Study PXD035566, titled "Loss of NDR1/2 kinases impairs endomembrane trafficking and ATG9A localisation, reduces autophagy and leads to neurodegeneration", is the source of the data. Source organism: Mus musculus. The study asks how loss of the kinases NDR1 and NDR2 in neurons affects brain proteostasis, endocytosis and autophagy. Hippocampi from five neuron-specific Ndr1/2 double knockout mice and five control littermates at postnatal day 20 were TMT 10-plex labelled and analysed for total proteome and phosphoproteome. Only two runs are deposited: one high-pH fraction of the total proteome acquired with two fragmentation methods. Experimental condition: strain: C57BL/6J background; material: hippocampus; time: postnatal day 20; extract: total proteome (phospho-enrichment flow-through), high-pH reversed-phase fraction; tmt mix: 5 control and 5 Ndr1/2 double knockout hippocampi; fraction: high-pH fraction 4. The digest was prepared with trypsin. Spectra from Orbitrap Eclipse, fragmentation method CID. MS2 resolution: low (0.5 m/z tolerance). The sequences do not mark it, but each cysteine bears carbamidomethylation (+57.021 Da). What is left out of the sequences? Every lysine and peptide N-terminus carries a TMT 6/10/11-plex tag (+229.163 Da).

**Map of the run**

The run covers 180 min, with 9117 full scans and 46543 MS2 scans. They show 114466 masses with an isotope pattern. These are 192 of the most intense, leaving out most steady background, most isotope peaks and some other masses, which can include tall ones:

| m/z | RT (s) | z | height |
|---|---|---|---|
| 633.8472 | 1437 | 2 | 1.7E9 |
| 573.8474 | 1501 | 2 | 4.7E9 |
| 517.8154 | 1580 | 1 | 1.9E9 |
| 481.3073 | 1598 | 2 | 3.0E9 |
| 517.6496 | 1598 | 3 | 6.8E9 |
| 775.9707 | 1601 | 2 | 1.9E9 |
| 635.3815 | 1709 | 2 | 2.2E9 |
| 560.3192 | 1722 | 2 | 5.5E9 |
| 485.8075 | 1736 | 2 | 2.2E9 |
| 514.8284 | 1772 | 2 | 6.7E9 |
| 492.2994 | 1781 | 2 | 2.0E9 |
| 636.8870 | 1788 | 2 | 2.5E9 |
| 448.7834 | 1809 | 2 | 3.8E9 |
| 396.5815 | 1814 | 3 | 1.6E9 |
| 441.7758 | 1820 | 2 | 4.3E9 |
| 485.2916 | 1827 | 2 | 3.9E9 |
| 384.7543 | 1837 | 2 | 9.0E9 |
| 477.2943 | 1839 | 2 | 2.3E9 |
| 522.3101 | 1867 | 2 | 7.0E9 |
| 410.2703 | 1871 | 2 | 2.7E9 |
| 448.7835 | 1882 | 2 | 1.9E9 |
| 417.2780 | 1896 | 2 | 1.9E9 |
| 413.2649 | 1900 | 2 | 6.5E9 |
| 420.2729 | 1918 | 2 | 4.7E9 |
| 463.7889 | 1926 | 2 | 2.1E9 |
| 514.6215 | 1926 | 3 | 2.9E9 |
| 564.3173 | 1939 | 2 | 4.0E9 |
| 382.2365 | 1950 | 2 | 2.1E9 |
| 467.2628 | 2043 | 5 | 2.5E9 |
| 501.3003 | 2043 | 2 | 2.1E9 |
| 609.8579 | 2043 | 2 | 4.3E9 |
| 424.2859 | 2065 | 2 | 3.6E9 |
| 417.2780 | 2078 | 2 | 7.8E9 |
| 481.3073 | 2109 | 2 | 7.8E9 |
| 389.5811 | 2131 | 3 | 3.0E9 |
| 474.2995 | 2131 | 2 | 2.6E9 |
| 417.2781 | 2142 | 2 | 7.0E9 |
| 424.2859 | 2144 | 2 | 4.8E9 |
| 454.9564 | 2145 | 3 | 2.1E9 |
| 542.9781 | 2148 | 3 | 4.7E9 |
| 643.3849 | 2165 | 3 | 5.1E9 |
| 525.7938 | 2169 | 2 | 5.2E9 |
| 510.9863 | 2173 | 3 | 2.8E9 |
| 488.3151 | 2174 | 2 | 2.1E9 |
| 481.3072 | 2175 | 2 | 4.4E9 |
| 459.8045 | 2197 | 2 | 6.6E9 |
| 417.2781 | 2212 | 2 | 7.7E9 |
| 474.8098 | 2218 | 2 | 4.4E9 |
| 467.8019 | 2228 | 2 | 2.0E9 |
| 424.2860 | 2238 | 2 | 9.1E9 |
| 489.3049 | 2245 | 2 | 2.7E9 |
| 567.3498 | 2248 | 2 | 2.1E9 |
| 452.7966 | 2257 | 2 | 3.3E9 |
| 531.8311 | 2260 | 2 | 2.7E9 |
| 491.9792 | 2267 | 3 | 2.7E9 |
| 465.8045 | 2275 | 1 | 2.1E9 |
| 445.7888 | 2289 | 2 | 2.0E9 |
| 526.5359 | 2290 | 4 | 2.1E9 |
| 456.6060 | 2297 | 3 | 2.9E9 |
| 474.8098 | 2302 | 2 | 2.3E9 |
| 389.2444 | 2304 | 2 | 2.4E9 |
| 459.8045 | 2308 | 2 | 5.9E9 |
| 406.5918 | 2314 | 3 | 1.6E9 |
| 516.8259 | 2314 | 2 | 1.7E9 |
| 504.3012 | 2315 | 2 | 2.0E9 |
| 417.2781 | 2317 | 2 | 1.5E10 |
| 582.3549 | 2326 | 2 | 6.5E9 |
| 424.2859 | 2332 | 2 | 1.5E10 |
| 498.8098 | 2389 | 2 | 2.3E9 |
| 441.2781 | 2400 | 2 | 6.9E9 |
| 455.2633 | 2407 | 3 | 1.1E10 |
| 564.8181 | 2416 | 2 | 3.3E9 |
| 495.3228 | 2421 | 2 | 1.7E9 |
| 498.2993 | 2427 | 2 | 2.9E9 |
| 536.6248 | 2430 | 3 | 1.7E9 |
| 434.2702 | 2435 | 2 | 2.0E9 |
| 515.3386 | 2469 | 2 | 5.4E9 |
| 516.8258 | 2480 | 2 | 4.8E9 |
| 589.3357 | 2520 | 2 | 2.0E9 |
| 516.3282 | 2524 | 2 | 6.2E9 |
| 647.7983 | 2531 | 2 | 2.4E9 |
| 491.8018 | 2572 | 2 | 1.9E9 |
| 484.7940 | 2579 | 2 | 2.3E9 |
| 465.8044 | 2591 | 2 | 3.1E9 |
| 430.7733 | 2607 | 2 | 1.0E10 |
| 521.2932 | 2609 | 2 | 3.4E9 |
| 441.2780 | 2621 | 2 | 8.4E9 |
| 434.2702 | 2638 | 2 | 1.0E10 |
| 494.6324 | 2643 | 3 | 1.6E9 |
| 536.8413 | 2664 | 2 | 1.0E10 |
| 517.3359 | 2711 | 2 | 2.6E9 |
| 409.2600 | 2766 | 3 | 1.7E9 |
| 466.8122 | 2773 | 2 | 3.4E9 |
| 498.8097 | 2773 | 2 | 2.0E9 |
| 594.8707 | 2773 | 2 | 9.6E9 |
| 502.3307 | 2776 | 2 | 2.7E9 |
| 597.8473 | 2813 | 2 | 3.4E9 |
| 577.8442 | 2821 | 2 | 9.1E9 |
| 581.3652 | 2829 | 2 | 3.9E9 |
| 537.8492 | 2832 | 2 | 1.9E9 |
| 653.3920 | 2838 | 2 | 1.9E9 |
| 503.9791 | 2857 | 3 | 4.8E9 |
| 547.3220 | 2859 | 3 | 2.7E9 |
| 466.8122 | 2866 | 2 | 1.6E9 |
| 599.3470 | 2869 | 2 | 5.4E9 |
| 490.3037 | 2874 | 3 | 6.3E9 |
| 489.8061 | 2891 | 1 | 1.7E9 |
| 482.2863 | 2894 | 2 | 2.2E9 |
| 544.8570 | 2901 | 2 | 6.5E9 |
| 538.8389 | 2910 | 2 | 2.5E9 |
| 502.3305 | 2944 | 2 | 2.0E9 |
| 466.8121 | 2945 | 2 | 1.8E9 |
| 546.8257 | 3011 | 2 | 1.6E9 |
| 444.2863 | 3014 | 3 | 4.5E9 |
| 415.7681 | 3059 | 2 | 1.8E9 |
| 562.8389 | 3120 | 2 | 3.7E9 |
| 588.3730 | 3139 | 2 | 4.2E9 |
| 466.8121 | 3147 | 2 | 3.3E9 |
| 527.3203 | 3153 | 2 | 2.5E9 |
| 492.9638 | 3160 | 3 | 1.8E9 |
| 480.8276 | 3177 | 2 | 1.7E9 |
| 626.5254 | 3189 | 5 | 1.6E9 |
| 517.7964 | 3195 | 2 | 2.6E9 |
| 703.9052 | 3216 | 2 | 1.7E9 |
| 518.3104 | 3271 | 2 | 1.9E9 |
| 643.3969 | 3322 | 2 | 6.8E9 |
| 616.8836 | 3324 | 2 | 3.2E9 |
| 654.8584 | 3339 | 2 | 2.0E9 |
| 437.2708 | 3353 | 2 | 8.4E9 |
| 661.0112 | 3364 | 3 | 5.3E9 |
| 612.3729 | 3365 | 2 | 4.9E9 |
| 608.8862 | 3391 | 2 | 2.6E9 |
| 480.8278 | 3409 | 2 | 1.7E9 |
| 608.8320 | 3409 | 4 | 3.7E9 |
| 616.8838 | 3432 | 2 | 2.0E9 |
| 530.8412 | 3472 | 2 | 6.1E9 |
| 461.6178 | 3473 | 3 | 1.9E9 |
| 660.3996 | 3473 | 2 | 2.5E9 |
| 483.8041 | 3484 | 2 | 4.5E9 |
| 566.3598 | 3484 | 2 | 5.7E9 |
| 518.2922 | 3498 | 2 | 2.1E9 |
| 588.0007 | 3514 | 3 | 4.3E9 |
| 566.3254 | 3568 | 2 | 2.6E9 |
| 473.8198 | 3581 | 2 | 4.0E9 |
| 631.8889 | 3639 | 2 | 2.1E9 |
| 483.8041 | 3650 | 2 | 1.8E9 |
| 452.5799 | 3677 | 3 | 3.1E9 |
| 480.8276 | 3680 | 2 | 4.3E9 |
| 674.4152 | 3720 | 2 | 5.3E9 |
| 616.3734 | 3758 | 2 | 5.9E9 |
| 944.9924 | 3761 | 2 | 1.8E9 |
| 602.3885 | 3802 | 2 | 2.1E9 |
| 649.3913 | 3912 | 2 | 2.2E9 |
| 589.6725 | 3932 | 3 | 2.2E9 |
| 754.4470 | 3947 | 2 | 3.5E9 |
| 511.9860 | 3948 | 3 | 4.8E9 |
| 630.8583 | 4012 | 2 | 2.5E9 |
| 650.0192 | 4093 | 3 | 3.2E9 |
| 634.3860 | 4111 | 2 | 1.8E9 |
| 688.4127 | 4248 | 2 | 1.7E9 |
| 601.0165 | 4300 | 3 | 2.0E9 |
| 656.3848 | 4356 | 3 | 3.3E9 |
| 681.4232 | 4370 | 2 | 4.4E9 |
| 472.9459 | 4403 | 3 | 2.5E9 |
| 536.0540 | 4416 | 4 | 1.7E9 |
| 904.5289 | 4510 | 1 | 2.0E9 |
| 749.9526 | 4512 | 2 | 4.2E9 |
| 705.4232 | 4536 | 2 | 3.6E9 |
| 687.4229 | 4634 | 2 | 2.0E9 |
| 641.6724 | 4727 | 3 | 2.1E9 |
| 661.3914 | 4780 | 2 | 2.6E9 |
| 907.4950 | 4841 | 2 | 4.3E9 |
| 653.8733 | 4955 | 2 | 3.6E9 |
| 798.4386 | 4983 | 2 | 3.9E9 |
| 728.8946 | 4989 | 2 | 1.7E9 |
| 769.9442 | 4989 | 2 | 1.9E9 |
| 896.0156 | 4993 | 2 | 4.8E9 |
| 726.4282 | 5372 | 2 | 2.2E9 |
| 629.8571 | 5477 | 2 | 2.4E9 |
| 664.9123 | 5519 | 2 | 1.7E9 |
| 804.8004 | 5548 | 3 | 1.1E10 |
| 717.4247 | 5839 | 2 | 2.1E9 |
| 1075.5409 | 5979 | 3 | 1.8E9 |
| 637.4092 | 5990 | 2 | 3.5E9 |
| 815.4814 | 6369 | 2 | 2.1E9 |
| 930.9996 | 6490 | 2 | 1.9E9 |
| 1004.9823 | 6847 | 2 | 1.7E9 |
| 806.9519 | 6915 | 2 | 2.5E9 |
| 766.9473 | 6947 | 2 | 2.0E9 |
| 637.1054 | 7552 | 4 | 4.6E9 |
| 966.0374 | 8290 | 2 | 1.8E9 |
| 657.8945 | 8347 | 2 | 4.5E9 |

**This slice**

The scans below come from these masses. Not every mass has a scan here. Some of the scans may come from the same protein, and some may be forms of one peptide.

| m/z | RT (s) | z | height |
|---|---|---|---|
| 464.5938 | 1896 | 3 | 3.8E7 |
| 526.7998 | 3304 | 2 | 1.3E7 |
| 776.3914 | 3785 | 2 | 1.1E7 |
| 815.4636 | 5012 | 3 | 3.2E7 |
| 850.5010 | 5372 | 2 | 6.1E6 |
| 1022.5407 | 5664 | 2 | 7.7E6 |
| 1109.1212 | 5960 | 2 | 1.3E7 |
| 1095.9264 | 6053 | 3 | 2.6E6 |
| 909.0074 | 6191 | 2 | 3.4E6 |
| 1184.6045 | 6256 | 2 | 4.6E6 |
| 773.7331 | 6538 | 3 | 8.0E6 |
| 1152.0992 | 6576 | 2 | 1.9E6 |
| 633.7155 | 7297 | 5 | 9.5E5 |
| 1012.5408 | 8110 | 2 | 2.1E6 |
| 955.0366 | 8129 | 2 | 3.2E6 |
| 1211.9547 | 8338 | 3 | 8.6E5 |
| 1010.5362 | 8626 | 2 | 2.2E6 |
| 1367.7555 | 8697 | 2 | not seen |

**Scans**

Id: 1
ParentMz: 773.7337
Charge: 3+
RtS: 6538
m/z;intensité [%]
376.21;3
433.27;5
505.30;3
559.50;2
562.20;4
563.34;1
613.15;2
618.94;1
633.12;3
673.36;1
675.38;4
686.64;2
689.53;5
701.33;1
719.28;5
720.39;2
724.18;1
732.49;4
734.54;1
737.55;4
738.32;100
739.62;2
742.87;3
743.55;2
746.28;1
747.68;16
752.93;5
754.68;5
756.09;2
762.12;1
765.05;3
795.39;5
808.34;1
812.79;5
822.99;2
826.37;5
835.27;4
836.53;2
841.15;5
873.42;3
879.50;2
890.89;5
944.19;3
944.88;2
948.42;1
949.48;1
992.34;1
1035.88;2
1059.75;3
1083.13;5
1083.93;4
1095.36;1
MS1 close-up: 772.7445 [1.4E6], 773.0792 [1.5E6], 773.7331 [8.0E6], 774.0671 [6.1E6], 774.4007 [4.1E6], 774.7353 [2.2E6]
Interpreted peaks: 376.21 is y1, 433.27 is y2, 562.20 is y3, 563.34 is y3+i, 675.38 is y4, 738.32 is y11-18^2, 742.87 is b11^2, 747.68 is y11^2, 826.37 is b5, 879.50 is b13^2
Putative peptide: CGIIH[Oxidation]PGEDFLCLEGK
Reliability: 40%
Alternatives: CGILH[Oxidation]PGEDFLCLEGK (prob. 40%)

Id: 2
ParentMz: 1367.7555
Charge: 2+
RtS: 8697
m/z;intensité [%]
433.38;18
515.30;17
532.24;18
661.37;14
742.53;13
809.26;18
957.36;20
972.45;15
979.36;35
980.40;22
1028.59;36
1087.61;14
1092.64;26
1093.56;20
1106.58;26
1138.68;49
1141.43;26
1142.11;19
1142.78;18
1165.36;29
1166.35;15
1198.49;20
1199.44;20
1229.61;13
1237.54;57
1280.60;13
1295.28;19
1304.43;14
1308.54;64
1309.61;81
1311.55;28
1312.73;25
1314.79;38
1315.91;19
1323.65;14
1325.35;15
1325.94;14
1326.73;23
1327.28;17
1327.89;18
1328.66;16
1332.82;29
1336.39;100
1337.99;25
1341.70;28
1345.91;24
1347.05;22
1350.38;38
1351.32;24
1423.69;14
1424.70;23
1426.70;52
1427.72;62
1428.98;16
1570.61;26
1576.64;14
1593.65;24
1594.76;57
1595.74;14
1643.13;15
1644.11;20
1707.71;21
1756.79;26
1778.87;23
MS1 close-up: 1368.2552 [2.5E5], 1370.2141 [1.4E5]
Interpreted peaks: 433.38 is y2, 515.30 is b3, 532.24 is y3, 661.37 is y4, 742.53 is b6, 957.36 is b8, 979.36 is y7, 980.40 is y7+i, 1028.59 is b9, 1092.64 is y8, 1093.56 is y8+i, 1141.43 is b10, 1198.49 is b11, 1308.54 is y10, 1311.55 is b12, 1312.73 is b12+i, 1423.69 is y11, 1426.70 is b13, 1576.64 is y13-17, 1593.65 is y13
Putative peptide: LATLGGSQALGLDSEIGNFEVGK
Reliability: 99%

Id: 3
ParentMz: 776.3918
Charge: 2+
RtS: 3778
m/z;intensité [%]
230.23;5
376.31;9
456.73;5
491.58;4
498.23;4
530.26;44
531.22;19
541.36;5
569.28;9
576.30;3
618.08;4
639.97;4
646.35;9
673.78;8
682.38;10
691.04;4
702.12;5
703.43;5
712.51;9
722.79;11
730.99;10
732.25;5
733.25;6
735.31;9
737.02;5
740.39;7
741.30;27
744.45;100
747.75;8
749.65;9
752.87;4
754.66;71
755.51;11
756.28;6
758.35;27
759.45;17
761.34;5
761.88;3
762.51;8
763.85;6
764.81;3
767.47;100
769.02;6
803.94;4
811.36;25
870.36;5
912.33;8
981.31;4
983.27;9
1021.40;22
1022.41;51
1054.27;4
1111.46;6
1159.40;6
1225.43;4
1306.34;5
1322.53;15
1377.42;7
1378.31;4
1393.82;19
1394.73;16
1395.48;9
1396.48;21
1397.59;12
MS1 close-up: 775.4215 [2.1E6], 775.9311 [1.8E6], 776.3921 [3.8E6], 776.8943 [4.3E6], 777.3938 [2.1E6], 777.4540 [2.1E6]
Interpreted peaks: 376.31 is y3-17, 498.23 is b3, 541.36 is a4, 569.28 is b4, 682.38 is b5, 741.30 is y6, 767.47 is precursor-18^2, 811.36 is b6, 870.36 is y7, 912.33 is b7, 983.27 is y8, 1111.46 is y10, 1159.40 is b9, 1225.43 is y11
Putative peptide: PNGALETCSFAR
Reliability: 99%

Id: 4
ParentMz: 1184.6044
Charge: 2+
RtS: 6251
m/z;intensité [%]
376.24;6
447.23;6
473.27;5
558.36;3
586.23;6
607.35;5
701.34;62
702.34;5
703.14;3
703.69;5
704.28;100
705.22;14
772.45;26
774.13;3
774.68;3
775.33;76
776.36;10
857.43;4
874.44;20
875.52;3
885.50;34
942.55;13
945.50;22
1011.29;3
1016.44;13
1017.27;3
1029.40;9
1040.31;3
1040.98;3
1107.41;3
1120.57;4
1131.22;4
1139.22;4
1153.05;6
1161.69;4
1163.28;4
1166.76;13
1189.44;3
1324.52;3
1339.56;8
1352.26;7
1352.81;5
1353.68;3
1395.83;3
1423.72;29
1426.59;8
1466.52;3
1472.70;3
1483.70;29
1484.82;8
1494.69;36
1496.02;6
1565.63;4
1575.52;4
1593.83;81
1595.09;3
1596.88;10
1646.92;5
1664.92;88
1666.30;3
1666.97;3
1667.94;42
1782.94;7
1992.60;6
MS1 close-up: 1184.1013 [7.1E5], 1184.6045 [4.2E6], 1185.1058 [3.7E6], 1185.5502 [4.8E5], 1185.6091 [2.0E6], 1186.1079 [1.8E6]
Interpreted peaks: 376.24 is y1, 447.23 is y2, 473.27 is b2, 558.36 is a3, 586.23 is b3, 607.35 is y3, 701.34 is b4, 702.34 is b4+i, 704.28 is y4, 705.22 is y4+i, 772.45 is b5, 775.33 is y5, 776.36 is y5+i, 874.44 is y6, 875.52 is y6+i, 885.50 is b6, 942.55 is b7, 945.50 is y7, 1016.44 is y8, 1017.27 is y8+i, 1029.40 is b8, 1189.44 is b9, 1339.56 is y10, 1352.81 is b10, 1353.68 is b10+i, 1423.72 is b11, 1426.59 is y11, 1483.70 is y12, 1484.82 is y12+i, 1494.69 is b12, 1593.83 is b13, 1596.88 is y13, 1646.92 is b14-18, 1664.92 is b14, 1667.94 is y14, 1782.94 is y15
Putative peptide: ENLDALGSCYAAVAPCAK
Reliability: 99%

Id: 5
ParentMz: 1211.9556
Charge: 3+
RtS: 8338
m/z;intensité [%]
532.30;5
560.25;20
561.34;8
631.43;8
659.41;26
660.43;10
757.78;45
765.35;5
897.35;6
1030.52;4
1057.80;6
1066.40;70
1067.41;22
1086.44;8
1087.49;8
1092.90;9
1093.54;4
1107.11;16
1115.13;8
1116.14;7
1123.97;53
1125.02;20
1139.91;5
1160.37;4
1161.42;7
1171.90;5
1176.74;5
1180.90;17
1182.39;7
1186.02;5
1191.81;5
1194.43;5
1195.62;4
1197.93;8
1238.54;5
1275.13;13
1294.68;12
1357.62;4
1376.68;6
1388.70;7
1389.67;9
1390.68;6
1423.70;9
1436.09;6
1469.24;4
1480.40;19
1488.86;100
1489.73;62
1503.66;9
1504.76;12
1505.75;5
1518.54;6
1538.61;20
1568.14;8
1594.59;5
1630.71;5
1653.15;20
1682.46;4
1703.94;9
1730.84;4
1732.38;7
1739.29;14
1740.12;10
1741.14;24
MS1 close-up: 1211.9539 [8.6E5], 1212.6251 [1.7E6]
Interpreted peaks: 532.30 is a3, 560.25 is b3, 561.34 is b3+i, 631.43 is a4, 659.41 is b4, 660.43 is b4+i, 757.78 is y13^2, 1030.52 is b7-17, 1066.40 is y18^2, 1086.44 is y9, 1123.97 is y19^2, 1180.90 is y20^2, 1275.13 is b20^2, 1357.62 is y12, 1388.70 is b10, 1503.66 is b11
Putative peptide: TTQVPQYILDDFIQNDRAAECNIVVTQPR
Reliability: 90%

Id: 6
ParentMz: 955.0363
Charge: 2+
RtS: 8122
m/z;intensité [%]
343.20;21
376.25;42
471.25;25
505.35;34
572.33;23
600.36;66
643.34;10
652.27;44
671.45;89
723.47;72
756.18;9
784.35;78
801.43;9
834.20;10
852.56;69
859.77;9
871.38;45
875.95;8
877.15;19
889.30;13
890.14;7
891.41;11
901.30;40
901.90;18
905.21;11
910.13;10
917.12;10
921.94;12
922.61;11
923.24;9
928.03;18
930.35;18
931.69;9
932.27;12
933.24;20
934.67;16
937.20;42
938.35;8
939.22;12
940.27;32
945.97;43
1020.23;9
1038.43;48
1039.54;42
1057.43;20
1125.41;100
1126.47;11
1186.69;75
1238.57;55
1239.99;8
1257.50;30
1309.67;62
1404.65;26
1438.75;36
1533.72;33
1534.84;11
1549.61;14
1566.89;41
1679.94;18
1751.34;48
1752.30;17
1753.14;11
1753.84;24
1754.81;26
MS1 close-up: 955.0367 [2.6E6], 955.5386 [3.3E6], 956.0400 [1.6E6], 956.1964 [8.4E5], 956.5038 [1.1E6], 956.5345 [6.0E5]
Interpreted peaks: 343.20 is b1, 376.25 is y1, 471.25 is b2, 505.35 is y2, 572.33 is a3, 600.36 is b3, 643.34 is a4, 652.27 is y3, 671.45 is b4, 723.47 is y4, 784.35 is b5, 852.56 is y5, 871.38 is b6, 945.97 is precursor-18^2, 1038.43 is y7, 1057.43 is b8, 1125.41 is y8, 1126.47 is y8+i, 1186.69 is b9, 1238.57 is y9, 1257.50 is b10, 1309.67 is y10, 1404.65 is b11, 1438.75 is y11, 1533.72 is b12, 1534.84 is b12+i, 1566.89 is y12
Putative peptide: LQEALSSVEAFEK
Reliability: 99%

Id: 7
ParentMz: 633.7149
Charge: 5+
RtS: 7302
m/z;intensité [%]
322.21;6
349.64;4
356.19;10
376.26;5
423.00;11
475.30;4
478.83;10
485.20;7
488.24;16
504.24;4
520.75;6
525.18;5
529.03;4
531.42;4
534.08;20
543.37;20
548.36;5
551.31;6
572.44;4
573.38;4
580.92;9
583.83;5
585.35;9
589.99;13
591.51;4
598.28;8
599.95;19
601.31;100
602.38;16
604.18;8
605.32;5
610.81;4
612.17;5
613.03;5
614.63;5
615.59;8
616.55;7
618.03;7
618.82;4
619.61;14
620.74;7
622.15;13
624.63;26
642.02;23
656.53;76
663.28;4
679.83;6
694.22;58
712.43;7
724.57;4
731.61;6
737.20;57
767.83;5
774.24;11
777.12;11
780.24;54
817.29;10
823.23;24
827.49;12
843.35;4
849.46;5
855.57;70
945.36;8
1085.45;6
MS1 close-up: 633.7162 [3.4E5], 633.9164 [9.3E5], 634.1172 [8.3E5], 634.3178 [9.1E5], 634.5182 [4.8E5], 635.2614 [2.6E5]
Interpreted peaks: 478.83 is b6^2, 488.24 is b2, 534.08 is y8^2, 543.37 is b7^2, 589.99 is y14^3, 599.95 is b8^2, 601.31 is b3, 602.38 is b3+i, 656.53 is y16^3, 694.22 is y17^3, 737.20 is y18^3, 777.12 is y12^2, 780.24 is y19^3, 823.23 is y20^3, 827.49 is b5, 855.57 is y21^3, 1085.45 is b7
Putative peptide: EEIPEEELAEDVEEIDHAERELRR
Reliability: 99%

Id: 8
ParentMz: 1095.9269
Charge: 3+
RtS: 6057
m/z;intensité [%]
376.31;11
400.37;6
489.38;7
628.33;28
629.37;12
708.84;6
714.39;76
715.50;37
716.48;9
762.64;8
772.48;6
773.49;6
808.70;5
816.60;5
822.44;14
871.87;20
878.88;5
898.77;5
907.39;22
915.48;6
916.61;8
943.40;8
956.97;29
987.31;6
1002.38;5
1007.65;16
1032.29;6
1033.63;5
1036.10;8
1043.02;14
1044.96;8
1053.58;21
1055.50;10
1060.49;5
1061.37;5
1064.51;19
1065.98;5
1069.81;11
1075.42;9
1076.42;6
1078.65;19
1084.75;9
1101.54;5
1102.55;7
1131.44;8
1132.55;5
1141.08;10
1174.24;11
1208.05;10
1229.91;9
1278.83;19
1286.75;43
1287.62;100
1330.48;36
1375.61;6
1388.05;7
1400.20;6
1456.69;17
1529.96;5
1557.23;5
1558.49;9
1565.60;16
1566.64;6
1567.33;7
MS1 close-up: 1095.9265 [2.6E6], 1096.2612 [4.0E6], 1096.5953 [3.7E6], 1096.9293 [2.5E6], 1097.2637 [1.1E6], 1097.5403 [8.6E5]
Interpreted peaks: 376.31 is y1, 400.37 is b2, 489.38 is y2, 628.33 is b4, 629.37 is b4+i, 714.39 is y5, 772.48 is b12^2, 816.60 is b6, 822.44 is y15^2, 871.87 is y16^2 or b14^2, 907.39 is b15^2, 915.48 is b7, 943.40 is y7, 956.97 is b16^2 or y26-18^3, 1002.38 is b8, 1101.54 is y9, 1131.44 is b9, 1132.55 is b9+i, 1456.69 is y13-17
Putative peptide: GIIDSTVSEQRQVVAVTGDGTNDGPALK
Reliability: 98%

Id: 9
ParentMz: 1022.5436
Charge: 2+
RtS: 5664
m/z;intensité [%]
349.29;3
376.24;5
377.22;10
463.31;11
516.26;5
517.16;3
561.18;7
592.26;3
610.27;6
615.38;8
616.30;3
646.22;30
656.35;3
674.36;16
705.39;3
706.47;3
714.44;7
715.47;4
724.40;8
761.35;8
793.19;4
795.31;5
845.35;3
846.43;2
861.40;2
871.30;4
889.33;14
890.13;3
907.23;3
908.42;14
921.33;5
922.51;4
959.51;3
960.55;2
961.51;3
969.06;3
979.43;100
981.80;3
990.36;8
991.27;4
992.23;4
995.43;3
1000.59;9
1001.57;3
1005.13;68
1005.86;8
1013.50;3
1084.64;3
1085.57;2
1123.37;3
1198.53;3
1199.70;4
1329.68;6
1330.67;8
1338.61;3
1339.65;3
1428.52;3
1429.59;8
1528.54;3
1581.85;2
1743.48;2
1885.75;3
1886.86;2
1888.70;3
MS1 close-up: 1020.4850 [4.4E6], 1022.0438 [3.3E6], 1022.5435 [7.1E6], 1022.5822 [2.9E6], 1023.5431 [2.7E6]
Interpreted peaks: none made
Putative peptide: no peptide assigned

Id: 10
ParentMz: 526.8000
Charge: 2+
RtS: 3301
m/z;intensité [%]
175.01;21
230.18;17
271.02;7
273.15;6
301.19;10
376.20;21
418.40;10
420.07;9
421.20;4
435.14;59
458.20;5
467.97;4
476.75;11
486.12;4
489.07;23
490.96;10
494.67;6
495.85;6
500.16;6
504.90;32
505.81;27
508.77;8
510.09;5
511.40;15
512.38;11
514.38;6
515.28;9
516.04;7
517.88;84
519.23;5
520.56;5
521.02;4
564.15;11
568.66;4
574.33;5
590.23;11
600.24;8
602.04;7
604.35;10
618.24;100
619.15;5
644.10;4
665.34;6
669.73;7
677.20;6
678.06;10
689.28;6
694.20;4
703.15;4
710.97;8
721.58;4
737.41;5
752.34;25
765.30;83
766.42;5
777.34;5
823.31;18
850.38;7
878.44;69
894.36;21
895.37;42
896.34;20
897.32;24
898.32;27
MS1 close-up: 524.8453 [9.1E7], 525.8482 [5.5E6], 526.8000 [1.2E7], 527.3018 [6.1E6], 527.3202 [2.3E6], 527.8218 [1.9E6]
Interpreted peaks: 175.01 is y1, 271.02 is y2-17, 273.15 is a1, 301.19 is b1, 435.14 is y3, 489.07 is b3, 517.88 is precursor-18^2, 564.15 is y4, 590.23 is a4, 600.24 is b4-18, 618.24 is b4, 619.15 is b4+i, 665.34 is y5, 752.34 is y6, 765.30 is b5, 766.42 is b5+i, 850.38 is a6, 878.44 is b6
Putative peptide: ASTEFLR
Reliability: 99%

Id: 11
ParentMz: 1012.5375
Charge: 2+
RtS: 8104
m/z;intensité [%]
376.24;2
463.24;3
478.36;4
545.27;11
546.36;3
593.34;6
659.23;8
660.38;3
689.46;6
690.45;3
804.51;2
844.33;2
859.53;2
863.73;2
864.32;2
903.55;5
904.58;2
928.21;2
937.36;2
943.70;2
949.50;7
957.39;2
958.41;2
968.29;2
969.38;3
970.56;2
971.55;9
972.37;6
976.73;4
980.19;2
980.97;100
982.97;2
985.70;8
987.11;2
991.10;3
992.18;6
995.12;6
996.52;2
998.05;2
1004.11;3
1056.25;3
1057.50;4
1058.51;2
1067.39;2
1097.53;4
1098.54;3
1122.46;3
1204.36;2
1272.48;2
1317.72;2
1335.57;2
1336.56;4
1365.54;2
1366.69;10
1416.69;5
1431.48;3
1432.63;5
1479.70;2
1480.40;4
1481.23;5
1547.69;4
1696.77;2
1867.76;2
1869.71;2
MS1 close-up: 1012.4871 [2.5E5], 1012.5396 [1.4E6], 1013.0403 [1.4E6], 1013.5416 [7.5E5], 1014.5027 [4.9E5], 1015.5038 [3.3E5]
Interpreted peaks: 478.36 is y3, 593.34 is y4, 659.23 is b4, 660.38 is b4+i, 804.51 is y6-17, 844.33 is b6, 957.39 is b7
Putative peptide: VQSDGQIVFIDDW[Trp->Kynurenin]IR
Reliability: 40%
Alternatives: SLDWQM[Oxidation]DVDLLSK (prob. 20%)

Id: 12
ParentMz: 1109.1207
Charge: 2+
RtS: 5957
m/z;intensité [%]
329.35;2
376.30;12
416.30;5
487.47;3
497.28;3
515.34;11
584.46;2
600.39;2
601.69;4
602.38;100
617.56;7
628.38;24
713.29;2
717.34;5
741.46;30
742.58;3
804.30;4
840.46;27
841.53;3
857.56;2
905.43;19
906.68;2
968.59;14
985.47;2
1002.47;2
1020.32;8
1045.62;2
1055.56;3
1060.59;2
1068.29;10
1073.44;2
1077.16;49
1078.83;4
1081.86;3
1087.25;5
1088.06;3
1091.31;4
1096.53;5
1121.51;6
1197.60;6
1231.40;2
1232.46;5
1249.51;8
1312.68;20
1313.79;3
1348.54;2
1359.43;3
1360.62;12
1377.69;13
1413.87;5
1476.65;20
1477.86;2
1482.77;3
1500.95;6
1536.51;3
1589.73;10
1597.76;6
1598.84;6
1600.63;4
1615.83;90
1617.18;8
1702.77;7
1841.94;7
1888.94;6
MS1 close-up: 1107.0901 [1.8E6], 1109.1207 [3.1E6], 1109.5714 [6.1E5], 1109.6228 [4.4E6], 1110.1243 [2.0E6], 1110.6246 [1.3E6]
Interpreted peaks: 329.35 is b1, 376.30 is y1, 416.30 is b2, 497.28 is b3-18, 515.34 is b3, 584.46 is y3-18, 600.39 is a4, 602.38 is y3, 628.38 is b4, 717.34 is y4, 741.46 is b5, 742.58 is b5+i, 804.30 is y5, 840.46 is b6, 841.53 is b6+i, 905.43 is y6, 968.59 is b7, 1002.47 is y7-18, 1020.32 is y7, 1096.53 is b8, 1121.51 is y8, 1197.60 is b9, 1232.46 is y9-17, 1249.51 is y9, 1312.68 is b10, 1313.79 is b10+i, 1360.62 is y10-17, 1377.69 is y10, 1413.87 is b11, 1476.65 is y11, 1482.77 is b12-18, 1500.95 is b12, 1589.73 is y12, 1597.76 is b13-18, 1615.83 is b13, 1702.77 is y13, 1841.94 is b15, 1888.94 is y15
Putative peptide: VSVLIVQQTDTSDPEK
Reliability: 99%

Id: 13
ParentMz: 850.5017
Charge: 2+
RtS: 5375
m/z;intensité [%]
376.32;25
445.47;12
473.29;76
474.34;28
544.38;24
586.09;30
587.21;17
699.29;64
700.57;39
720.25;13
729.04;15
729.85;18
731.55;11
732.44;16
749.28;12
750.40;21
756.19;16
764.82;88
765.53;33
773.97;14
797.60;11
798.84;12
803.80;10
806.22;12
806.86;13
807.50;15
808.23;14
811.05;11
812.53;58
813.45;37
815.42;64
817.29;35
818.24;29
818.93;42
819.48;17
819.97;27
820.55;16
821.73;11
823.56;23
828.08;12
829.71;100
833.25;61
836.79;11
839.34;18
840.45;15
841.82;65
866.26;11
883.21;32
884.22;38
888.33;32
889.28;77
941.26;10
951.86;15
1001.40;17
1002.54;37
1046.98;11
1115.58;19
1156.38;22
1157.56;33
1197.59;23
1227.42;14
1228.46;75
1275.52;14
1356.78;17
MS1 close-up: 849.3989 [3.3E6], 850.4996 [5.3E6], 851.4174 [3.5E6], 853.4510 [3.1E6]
Interpreted peaks: 376.32 is y1, 473.29 is y2, 474.34 is y2+i, 544.38 is y3, 586.09 is b4, 699.29 is b5, 812.53 is b6, 813.45 is b6+i, 817.29 is y6, 841.82 is precursor-18^2, 883.21 is b7, 888.33 is y7, 1001.40 is y8, 1156.38 is b10, 1227.42 is b11 or y10
Putative peptide: DGALLIAGSEAPK
Reliability: 99%

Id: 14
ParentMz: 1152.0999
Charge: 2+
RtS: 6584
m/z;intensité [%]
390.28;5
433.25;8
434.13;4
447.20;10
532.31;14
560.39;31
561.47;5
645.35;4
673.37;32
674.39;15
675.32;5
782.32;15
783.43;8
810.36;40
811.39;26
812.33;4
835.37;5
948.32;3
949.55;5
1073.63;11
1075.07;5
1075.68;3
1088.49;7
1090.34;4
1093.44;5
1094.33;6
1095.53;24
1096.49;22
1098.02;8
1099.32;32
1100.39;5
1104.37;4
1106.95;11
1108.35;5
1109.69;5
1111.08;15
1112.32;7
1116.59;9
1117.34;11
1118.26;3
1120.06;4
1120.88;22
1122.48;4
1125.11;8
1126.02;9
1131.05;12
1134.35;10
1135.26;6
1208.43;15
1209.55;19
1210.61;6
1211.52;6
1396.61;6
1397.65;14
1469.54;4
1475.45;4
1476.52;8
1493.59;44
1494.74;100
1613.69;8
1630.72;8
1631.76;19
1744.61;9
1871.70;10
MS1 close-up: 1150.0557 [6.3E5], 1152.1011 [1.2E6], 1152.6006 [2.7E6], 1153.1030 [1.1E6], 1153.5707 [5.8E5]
Interpreted peaks: 390.28 is b1, 433.25 is y2, 447.20 is b2, 532.31 is a3, 560.39 is b3, 561.47 is b3+i, 645.35 is a4, 673.37 is b4, 674.39 is b4+i, 675.32 is y4, 782.32 is a5, 810.36 is b5, 811.39 is b5+i, 835.37 is y5, 1093.44 is b8, 1095.53 is y7, 1208.43 is b9, 1396.61 is y10, 1493.59 is y11, 1613.69 is y12-17, 1630.72 is y12
Putative peptide: CGIIHPGEDFLCLEGK
Reliability: 50%
Alternatives: CGILHPGEDFLCLEGK (prob. 50%)

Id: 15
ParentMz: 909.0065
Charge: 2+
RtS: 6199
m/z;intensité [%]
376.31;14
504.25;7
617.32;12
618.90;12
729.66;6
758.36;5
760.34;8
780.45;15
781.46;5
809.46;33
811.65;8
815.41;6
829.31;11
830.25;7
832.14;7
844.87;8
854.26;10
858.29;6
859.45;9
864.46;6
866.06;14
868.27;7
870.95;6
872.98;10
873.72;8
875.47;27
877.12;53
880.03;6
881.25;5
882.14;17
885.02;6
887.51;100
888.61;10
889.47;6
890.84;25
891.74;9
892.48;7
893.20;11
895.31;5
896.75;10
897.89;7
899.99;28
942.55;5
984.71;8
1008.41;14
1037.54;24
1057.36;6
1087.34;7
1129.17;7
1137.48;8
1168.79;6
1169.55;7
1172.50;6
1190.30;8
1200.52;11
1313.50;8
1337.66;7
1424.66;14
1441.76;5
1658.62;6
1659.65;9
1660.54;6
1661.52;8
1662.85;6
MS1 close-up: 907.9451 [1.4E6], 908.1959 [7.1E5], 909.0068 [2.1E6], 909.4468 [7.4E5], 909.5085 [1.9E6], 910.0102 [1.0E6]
Interpreted peaks: 376.31 is y1, 504.25 is y2, 617.32 is y3, 780.45 is y4, 809.46 is b5, 892.48 is y5-17, 899.99 is precursor-18^2, 1008.41 is y6, 1037.54 is b7, 1137.48 is y7, 1172.50 is a8, 1200.52 is b8, 1313.50 is b9, 1337.66 is y9, 1424.66 is y10 or b10-17, 1441.76 is b10
Putative peptide: YSSLEVEYLQK
Reliability: 99%

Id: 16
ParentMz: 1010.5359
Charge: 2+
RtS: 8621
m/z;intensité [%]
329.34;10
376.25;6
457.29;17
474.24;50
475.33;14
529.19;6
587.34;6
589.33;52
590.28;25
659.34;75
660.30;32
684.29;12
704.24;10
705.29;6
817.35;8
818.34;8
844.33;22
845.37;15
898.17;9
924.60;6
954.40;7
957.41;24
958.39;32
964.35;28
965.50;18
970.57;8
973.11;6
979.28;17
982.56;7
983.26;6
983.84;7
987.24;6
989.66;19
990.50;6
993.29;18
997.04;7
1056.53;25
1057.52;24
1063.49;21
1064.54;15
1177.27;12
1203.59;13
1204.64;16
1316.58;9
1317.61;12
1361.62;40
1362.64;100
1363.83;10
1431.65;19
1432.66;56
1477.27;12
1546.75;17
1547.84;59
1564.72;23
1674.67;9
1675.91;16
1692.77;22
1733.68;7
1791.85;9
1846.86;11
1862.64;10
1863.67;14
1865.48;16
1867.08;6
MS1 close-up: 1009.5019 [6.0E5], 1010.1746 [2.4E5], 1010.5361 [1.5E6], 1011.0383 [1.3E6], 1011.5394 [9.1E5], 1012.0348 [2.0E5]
Interpreted peaks: 329.34 is b1, 457.29 is b2, 474.24 is y3, 475.33 is y3+i, 589.33 is y4, 590.28 is y4+i, 659.34 is b4, 660.30 is b4+i, 704.24 is y5, 705.29 is y5+i, 817.35 is y6, 844.33 is b6, 845.37 is b6+i, 957.41 is b7, 964.35 is y7, 965.50 is y7+i, 1056.53 is b8, 1063.49 is y8, 1064.54 is y8+i, 1203.59 is b9, 1316.58 is b10, 1361.62 is y11, 1431.65 is b11, 1546.75 is b12, 1674.67 is y14-17
Putative peptide: VQSDGQIVFIDDWIR
Reliability: 99%

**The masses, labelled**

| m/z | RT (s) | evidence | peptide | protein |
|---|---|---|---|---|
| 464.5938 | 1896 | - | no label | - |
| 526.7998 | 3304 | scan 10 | ASTEFLR | Kcnq2 |
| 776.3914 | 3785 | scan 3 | PNGALETCSFAR | Rangap1 |
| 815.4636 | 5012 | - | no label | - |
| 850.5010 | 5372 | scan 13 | DGALLIAGSEAPK | Kcnq2 |
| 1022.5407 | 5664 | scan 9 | no label | - |
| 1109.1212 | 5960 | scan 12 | VSVLIVQQTDTSDPEK | Rangap1 |
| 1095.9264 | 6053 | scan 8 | GIIDSTVSEQRQVVAVTGDGTNDGPALK | Atp2b1 |
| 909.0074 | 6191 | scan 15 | YSSLEVEYLQK | Nup133 |
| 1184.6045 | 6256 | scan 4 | ENLDALGSCYAAVAPCAK | Kcnq2 |
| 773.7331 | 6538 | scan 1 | CGIIH[Oxidation]PGEDFLCLEGK (I or L uncertain) | Atp2b1 (or a close relative) |
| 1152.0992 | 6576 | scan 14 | CGIIHPGEDFLCLEGK (I or L uncertain) | Atp2b1 (or a close relative) |
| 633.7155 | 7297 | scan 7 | EEIPEEELAEDVEEIDHAERELRR | Atp2b1 |
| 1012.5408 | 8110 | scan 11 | VQSDGQIVFIDDW[Trp->Kynurenin]IR (only a guess) | Dhx9, if the peptide is right |
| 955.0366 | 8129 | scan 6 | LQEALSSVEAFEK | Trappc10 |
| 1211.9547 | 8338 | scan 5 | TTQVPQYILDDFIQNDRAAECNIVVTQPR | Dhx9 |
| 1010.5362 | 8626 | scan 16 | VQSDGQIVFIDDWIR | Dhx9 |
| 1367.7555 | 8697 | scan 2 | LATLGGSQALGLDSEIGNFEVGK | Gda |

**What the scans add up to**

- Scans 1, 7, 8 and 14: 3 peptides of Plasma membrane calcium-transporting ATPase 1 (Atp2b1, G5E829). These scans cover residues 722-737, 779-806 and 1079-1102 of its 1220 residues. 1 of the peptides could also come from a close relative.
- Scans 3 and 12: 2 peptides of Ran GTPase-activating protein 1 (Rangap1, P46061). These scans cover residues 455-470 and 568-579 of its 589 residues.
- Scans 4, 10 and 13: 3 peptides of Potassium voltage-gated channel, subfamily Q, member 2 (Kcnq2, B7ZBW2). These scans cover residues 37-49, 728-734 and 779-796 of its 839 residues.
- Scans 5 and 16: 2 peptides of ATP-dependent RNA helicase A (Dhx9, O70133). These scans cover residues 420-448 and 1077-1091 of its 1380 residues. Scan 11 may belong here too.